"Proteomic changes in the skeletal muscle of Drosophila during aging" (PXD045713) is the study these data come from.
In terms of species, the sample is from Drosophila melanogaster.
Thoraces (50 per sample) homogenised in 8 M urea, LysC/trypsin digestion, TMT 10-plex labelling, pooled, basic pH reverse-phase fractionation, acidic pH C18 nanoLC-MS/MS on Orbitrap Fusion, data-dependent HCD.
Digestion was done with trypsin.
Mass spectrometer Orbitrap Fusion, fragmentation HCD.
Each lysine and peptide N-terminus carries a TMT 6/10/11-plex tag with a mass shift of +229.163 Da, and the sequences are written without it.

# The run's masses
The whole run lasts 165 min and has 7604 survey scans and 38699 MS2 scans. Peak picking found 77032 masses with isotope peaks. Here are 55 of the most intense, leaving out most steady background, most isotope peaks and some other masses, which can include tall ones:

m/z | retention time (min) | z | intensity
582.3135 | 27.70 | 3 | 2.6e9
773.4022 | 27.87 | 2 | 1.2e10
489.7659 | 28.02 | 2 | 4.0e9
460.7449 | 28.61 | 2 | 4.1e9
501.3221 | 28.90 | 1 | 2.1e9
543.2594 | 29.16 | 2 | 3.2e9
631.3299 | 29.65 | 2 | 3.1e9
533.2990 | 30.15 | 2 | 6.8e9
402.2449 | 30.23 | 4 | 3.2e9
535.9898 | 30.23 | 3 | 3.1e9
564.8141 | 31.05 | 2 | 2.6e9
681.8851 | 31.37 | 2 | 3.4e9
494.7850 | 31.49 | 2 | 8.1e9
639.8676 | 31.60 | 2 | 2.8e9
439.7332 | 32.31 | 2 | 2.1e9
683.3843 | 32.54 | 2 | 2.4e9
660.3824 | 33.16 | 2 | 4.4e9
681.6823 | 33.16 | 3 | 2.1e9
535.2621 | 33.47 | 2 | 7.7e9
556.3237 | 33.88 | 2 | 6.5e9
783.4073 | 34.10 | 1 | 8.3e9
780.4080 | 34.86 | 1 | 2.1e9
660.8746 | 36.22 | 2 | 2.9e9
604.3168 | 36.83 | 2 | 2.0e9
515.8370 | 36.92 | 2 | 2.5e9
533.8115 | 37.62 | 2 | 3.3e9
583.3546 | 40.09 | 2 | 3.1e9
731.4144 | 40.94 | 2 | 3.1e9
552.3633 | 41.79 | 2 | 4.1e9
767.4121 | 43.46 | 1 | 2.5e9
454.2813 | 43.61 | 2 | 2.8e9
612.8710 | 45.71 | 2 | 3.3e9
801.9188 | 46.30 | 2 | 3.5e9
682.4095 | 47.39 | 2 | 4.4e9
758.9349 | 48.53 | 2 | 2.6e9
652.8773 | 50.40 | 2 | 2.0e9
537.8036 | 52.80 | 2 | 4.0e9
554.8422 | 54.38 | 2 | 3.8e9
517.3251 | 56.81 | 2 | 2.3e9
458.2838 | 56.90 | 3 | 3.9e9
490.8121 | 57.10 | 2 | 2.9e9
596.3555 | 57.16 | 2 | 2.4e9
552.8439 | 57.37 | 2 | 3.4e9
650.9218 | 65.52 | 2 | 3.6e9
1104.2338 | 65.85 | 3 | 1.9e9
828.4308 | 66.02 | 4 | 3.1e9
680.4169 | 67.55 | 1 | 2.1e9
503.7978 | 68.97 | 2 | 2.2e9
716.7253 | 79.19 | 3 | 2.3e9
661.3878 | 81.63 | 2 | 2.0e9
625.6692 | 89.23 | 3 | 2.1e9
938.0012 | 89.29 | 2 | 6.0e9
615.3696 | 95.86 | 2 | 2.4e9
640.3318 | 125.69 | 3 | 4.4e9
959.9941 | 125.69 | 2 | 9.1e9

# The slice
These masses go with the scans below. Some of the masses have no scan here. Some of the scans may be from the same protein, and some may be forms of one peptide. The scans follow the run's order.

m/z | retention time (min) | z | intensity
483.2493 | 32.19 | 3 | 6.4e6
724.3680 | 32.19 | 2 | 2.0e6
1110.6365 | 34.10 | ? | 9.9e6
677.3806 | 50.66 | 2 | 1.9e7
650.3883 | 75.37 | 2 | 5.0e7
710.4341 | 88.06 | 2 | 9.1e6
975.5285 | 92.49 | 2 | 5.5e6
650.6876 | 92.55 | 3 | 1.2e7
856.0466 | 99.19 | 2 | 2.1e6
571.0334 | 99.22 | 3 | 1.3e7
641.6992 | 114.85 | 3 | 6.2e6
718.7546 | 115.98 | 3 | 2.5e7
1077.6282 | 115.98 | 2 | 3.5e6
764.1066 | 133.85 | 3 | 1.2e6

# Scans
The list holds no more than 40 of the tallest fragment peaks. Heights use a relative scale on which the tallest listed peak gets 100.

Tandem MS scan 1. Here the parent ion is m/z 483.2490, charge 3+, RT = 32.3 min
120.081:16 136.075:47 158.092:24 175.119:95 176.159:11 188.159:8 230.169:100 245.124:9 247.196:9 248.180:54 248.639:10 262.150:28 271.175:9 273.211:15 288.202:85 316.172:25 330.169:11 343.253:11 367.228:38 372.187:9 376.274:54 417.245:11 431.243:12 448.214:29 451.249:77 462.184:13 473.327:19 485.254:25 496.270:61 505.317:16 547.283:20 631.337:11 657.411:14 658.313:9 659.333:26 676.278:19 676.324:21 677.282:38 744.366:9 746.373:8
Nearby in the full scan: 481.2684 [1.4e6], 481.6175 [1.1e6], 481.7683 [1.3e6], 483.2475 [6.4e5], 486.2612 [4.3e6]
Proposed peptide: HEYLEVGESR [near certain, 98%]
From: Uncharacterized protein, isoform D (CG15655, Q9W2L7)
Peak assignments: {"immonium Y": 136.075, "y1-NH3": 158.092, "y1": 175.119, "tag ion": 230.169, "y2-NH3": 245.124, "b2++": 248.639, "y2": 262.150, "b3++": 330.169, "b1": 367.228, "y4": 448.214, "b2": 496.270, "y5": 547.283, "a3": 631.337, "y6-H2O": 658.313, "b3": 659.333, "y6": 676.324}

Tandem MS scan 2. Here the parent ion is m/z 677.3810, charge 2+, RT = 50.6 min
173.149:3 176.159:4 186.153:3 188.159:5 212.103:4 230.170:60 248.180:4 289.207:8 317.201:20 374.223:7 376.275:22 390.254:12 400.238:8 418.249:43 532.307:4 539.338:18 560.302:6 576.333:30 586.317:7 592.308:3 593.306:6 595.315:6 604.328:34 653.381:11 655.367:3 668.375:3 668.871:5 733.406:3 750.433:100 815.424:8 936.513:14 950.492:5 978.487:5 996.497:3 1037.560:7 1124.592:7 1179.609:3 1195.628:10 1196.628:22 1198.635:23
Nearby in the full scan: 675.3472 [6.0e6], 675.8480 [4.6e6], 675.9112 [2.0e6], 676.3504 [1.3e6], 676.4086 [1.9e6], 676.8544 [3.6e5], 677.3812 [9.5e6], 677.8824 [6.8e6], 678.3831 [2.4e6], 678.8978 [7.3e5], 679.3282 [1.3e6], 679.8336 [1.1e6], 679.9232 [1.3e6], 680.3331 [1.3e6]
Proposed peptide: STWPNYK [near certain, 99%]
From: Unconventional myosin IC (Myo61F, Q23979)
Peak assignments: {"int(PN)": 212.103, "tag ion": 230.170, "a1": 289.207, "b1": 317.201, "y1": 376.275, "a2": 390.254, "b2-H2O": 400.238, "b2": 418.249, "y2": 539.338, "a3": 576.333, "b3-H2O": 586.317, "b3": 604.328, "y3": 653.381, "parent-H2O++": 668.375, "parent-NH3++": 668.871, "y4-NH3": 733.406, "y4": 750.433, "b5": 815.424, "y5": 936.513, "a6": 950.492, "b6": 978.487, "y6": 1037.560}

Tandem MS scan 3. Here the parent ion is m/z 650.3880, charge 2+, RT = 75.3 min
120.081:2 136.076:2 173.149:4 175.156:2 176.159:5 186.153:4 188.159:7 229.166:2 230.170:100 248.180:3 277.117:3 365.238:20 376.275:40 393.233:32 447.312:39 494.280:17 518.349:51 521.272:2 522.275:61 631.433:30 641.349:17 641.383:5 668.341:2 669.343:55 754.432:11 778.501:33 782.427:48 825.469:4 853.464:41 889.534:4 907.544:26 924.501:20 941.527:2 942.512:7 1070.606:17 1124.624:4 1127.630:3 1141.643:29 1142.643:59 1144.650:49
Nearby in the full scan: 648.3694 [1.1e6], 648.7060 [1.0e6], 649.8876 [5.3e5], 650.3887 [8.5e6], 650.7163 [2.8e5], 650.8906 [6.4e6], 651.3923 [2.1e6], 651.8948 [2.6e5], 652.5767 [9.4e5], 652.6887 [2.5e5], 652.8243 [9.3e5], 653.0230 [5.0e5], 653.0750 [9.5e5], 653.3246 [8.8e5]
Proposed peptide: YEFLAAK [near certain, 99%]
From: Bifunctional glutamate/proline--tRNA ligase (GluProRS, P28668)
Peak assignments: {"immonium F": 120.081, "immonium Y": 136.076, "tag ion": 230.170, "int(EF)": 277.117, "a1": 365.238, "y1": 376.275, "b1": 393.233, "y2": 447.312, "a2": 494.280, "y3": 518.349, "b2": 522.275, "y4": 631.433, "a3": 641.349, "parent-H2O++": 641.383, "b3": 669.343, "a4": 754.432, "y5": 778.501, "b4": 782.427, "a5": 825.469, "b5": 853.464, "y6-H2O": 889.534, "y6": 907.544, "b6": 924.501}

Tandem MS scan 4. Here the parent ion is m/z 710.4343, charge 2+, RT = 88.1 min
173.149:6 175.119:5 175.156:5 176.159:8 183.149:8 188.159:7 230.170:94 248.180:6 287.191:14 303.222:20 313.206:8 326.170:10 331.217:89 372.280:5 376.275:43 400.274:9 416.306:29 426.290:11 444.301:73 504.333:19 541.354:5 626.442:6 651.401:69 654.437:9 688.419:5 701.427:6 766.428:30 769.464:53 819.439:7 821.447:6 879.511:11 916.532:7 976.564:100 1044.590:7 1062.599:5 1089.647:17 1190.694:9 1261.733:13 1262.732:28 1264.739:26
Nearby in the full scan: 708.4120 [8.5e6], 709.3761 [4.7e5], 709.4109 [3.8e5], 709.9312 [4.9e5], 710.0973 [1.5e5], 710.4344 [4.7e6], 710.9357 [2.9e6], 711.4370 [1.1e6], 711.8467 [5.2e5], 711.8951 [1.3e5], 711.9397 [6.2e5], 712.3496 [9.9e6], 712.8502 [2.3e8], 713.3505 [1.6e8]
Proposed peptide: TLPIDFQK [near certain, 99%]
From: Phosphatidylinositol 3,4,5-trisphosphate 3-phosphatase and dual-specificity protein phosphatase PTEN (Pten, Q7KMQ6)
Peak assignments: {"tag ion": 230.170, "a1": 303.222, "int(PID)": 326.170, "b1": 331.217, "y1": 376.275, "a2": 416.306, "b2-H2O": 426.290, "b2": 444.301, "y2": 504.333, "b3": 541.354, "a4": 626.442, "y3": 651.401, "b4": 654.437, "parent-H2O++": 701.427, "y4": 766.428, "b5": 769.464, "y5": 879.511, "b6": 916.532, "y6": 976.564, "b7": 1044.590, "y7": 1089.647}

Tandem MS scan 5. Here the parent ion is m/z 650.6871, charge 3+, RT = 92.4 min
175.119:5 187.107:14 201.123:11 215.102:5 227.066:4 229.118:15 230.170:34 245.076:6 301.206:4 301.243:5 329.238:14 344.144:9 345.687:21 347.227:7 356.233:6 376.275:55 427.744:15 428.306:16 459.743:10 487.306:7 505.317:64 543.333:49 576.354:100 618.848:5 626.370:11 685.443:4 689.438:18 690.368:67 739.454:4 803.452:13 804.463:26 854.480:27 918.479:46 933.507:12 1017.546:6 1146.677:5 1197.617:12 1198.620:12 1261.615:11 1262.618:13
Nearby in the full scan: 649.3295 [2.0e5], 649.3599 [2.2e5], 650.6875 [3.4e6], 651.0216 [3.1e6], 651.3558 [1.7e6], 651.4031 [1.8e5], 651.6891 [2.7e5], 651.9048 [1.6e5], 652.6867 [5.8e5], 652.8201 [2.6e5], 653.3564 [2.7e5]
Proposed peptide: VVDM(+15.99)IDVEDIAEK [near certain, 99%]
From: CDGSH iron-sulfur domain protein (Cisd, Q9VAM6)
Peak assignments: {"int(VD-CO)": 187.107, "int(ID-CO)": 201.123, "int(VD)": 215.102, "int(ED-H2O)": 227.066, "int(ID)": 229.118, "tag ion": 230.170, "int(ED)": 245.076, "a1": 301.243, "b1": 329.238, "int(DVE)": 344.144, "y1": 376.275, "b2": 428.306, "y2-H2O": 487.306, "y2": 505.317, "b3": 543.333, "y3": 576.354, "b4-CH4SO": 626.370, "y4": 689.438, "b4": 690.368, "b5-CH4SO": 739.454, "b5": 803.452, "y5": 804.463, "b6-CH4SO": 854.480, "b6": 918.479, "y6": 933.507, "b7": 1017.546, "b9-CH4SO": 1197.617, "b9-CH4SO iso1": 1198.620, "b9": 1261.615, "b9 iso1": 1262.618}

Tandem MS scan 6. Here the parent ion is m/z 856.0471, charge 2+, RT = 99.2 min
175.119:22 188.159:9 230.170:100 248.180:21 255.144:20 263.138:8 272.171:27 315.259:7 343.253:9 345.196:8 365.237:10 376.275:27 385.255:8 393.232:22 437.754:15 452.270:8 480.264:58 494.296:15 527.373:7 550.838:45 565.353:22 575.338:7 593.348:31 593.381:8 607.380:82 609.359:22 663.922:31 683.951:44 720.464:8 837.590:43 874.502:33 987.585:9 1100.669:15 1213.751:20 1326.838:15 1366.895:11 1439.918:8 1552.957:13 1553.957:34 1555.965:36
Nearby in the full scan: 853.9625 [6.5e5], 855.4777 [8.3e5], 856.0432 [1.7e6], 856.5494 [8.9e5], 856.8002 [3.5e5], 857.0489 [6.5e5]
Proposed peptide: DKGDLILIIPR [near certain, 99%]
From: Unconventional myosin IC (Myo61F, Q23979)
Peak assignments: {"y1": 175.119, "tag ion": 230.170, "y2-NH3": 255.144, "y2": 272.171, "b1": 345.196, "y3": 385.255, "b5++": 494.296, "b6++": 550.838, "b7++": 607.380, "b8++": 663.922, "y10++": 683.951, "b9++": 720.464, "y7": 837.590, "b4": 874.502, "b5": 987.585, "b6": 1100.669, "b7": 1213.751, "b8": 1326.838, "y10": 1366.895, "b9": 1439.918}

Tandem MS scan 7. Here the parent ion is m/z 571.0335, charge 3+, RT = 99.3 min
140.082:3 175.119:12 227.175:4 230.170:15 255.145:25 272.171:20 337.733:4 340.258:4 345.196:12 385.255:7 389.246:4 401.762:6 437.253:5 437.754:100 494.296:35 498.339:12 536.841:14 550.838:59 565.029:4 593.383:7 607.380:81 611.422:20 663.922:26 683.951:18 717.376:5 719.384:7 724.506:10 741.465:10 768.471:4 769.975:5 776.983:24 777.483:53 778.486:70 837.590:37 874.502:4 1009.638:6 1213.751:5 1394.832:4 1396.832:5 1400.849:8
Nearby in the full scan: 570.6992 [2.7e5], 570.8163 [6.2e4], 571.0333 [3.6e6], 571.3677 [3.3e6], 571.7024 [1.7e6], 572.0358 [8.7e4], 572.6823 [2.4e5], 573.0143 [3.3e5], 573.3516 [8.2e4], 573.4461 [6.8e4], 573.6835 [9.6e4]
Same neutral mass as scan 6, at another charge and at about the same time. Shared peaks include that scan's b7, b7++, b8++, y1, y2, y3, y7 and y10++.
Proposed peptide: DKGDLILIIPR [near certain, 99%]
From: Unconventional myosin IC (Myo61F, Q23979)
Peak assignments: {"y1": 175.119, "int(LI)": 227.175, "tag ion": 230.170, "y2-NH3": 255.145, "y2": 272.171, "int(LIL)": 340.258, "b1": 345.196, "y3": 385.255, "b4++": 437.754, "b5++": 494.296, "y4": 498.339, "b6++": 550.838, "parent-H2O+++": 565.029, "b7++": 607.380, "y5": 611.422, "b8++": 663.922, "y10++": 683.951, "y6": 724.506, "b3-H2O": 741.465, "y7": 837.590, "b4": 874.502, "y9": 1009.638, "b7": 1213.751}

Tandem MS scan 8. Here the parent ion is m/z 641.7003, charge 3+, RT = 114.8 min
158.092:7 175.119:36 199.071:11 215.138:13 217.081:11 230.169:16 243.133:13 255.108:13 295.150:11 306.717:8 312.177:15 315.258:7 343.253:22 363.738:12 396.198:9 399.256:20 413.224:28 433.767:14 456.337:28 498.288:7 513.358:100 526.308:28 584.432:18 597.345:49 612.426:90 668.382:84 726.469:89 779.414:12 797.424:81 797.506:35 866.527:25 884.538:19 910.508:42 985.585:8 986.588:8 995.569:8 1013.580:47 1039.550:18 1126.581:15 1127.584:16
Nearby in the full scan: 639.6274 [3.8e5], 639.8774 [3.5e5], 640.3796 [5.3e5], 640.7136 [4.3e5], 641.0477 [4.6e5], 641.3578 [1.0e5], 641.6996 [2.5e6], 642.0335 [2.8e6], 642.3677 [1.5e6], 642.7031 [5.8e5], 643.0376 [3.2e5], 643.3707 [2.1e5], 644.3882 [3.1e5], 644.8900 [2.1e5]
Proposed peptide: LLGVNASELEAALTHR [near certain, 99%]
From: Unconventional myosin IC (Myo61F, Q23979)
Peak assignments: {"y1-NH3": 158.092, "y1": 175.119, "int(SE-H2O)": 199.071, "int(LT)": 215.138, "int(SE)": 217.081, "tag ion": 230.169, "int(EL)": 243.133, "y2-NH3": 295.150, "y2": 312.177, "a1": 315.258, "b1": 343.253, "y3-NH3": 396.198, "y3": 413.224, "b2": 456.337, "b3": 513.358, "y4": 526.308, "a4": 584.432, "y5": 597.345, "b4": 612.426, "y6": 668.382, "b5": 726.469, "y7-H2O": 779.414, "y7": 797.424, "b6": 797.506, "b7-H2O": 866.527, "b7": 884.538, "y8": 910.508, "a8": 985.585, "a8 iso1": 986.588, "b8-H2O": 995.569, "b8": 1013.580, "y9": 1039.550, "y10": 1126.581, "y10 iso1": 1127.584}

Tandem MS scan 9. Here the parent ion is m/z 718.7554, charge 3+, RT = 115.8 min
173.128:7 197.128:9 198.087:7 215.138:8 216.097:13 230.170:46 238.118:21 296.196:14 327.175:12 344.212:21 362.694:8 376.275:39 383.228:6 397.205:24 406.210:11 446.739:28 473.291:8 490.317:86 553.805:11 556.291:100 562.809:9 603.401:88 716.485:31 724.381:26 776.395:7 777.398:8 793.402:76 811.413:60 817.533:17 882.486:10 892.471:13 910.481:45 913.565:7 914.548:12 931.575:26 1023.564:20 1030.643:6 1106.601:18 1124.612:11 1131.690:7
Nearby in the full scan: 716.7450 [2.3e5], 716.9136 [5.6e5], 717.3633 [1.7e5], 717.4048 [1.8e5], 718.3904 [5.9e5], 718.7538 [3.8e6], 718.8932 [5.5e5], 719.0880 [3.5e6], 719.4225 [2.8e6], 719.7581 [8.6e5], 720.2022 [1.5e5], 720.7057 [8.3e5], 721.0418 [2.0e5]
Proposed peptide: NPDPASVLTVNTLLNK [near certain, 99%]
From: Bifunctional glutamate/proline--tRNA ligase (GluProRS, P28668)
Peak assignments: {"int(LT-H2O)": 197.128, "int(NT-H2O)": 198.087, "int(LT)": 215.138, "int(NT)": 216.097, "tag ion": 230.170, "b1": 344.212, "y1": 376.275, "y2-NH3": 473.291, "y2": 490.317, "b3": 556.291, "y3": 603.401, "y4": 716.485, "b5": 724.381, "b6-H2O": 793.402, "b6": 811.413, "y5": 817.533, "a7": 882.486, "b7-H2O": 892.471, "b7": 910.481, "y6-H2O": 913.565, "y6-NH3": 914.548, "y6": 931.575, "b8": 1023.564, "y7": 1030.643, "b9-H2O": 1106.601, "b9": 1124.612, "y8": 1131.690}

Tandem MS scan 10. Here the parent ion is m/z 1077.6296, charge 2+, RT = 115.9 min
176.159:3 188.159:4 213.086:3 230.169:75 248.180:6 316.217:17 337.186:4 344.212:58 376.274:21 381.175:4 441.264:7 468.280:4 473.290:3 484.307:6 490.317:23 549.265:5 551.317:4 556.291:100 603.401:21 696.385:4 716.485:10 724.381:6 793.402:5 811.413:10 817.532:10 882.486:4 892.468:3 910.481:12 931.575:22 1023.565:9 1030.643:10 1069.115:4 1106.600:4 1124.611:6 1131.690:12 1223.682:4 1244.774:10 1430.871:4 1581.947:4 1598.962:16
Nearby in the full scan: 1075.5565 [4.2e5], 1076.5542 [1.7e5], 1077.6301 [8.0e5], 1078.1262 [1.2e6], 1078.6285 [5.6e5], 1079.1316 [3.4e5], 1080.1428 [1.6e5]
Same neutral mass as scan 9, at another charge and at about the same time. Shared peaks include that scan's y1, y2, y3, y4, y5, y6, y7 and y8.
Proposed peptide: NPDPASVLTVNTLLNK [near certain, 99%]
From: Bifunctional glutamate/proline--tRNA ligase (GluProRS, P28668)
Peak assignments: {"int(PD)": 213.086, "tag ion": 230.169, "a1": 316.217, "b1": 344.212, "y1": 376.274, "int(PDPA)": 381.175, "b2": 441.264, "int(PASVL)": 468.280, "y2-NH3": 473.290, "y2": 490.317, "b3": 556.291, "y3": 603.401, "a5": 696.385, "y4": 716.485, "b5": 724.381, "b6-H2O": 793.402, "b6": 811.413, "y5": 817.532, "a7": 882.486, "b7-H2O": 892.468, "b7": 910.481, "y6": 931.575, "b8": 1023.565, "y7": 1030.643, "parent-NH3++": 1069.115, "b9-H2O": 1106.600, "b9": 1124.611, "y8": 1131.690, "b10": 1223.682, "y9": 1244.774, "y11": 1430.871, "y13-NH3": 1581.947, "y13": 1598.962}

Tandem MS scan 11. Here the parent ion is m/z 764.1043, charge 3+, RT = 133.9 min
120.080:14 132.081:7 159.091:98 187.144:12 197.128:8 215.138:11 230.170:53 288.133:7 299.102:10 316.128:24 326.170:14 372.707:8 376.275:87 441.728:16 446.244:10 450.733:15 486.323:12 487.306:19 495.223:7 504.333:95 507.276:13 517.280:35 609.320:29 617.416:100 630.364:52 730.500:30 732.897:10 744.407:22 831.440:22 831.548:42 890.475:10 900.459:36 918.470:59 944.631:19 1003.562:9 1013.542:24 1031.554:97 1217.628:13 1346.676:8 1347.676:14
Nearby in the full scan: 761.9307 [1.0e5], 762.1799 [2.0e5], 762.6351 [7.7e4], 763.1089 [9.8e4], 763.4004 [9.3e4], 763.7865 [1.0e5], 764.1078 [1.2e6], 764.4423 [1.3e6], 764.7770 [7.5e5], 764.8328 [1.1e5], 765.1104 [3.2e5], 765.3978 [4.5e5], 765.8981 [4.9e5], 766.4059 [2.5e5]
Proposed peptide: SEAINSSLWEITLLQK [near certain, 99%]
From: LD21615p (Dmel\CG2875, Q9W4R1)
Peak assignments: {"immonium W": 159.091, "int(IT-CO)": 187.144, "int(IT-H2O)": 197.128, "int(IT)": 215.138, "tag ion": 230.170, "int(WE-CO)": 288.133, "int(WE)": 316.128, "y1": 376.275, "b2": 446.244, "y2-H2O": 486.323, "y2-NH3": 487.306, "y2": 504.333, "b3": 517.280, "y3": 617.416, "b4": 630.364, "y4": 730.500, "b5": 744.407, "b6": 831.440, "y5": 831.548, "a7": 890.475, "b7-H2O": 900.459, "b7": 918.470, "y6": 944.631, "a8": 1003.562, "b8-H2O": 1013.542, "b8": 1031.554, "b9": 1217.628, "b10": 1346.676}

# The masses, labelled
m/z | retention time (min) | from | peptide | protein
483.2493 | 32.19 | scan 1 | HEYLEVGESR | Uncharacterized protein, isoform D (Q9W2L7)
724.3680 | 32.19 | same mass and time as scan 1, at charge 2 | HEYLEVGESR | Uncharacterized protein, isoform D (Q9W2L7)
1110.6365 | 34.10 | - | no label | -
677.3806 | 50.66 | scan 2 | STWPNYK | Myo61F
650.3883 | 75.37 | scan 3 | YEFLAAK | GluProRS
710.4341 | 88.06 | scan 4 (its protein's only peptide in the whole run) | TLPIDFQK | Pten (rests on one peptide)
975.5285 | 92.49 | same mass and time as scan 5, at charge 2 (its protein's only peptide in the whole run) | VVDM(+15.99)IDVEDIAEK | Cisd (rests on one peptide)
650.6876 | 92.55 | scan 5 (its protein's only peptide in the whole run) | VVDM(+15.99)IDVEDIAEK | Cisd (rests on one peptide)
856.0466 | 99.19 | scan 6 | DKGDLILIIPR | Myo61F
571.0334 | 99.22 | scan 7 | DKGDLILIIPR | Myo61F
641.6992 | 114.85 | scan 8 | LLGVNASELEAALTHR | Myo61F
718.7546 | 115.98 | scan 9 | NPDPASVLTVNTLLNK | GluProRS
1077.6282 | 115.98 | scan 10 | NPDPASVLTVNTLLNK | GluProRS
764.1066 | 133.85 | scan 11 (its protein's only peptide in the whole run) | SEAINSSLWEITLLQK | LD21615p (Q9W4R1) (rests on one peptide)

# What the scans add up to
- Scans 2, 6, 7 and 8: 3 peptides of Unconventional myosin IC (Myo61F, Q23979). These scans cover residues 314-329, 651-657 and 964-974 of its 1035 residues.
- Scans 3, 9 and 10: 2 peptides of Bifunctional glutamate/proline--tRNA ligase (GluProRS, P28668). These scans cover residues 131-137 and 961-976 of its 1714 residues.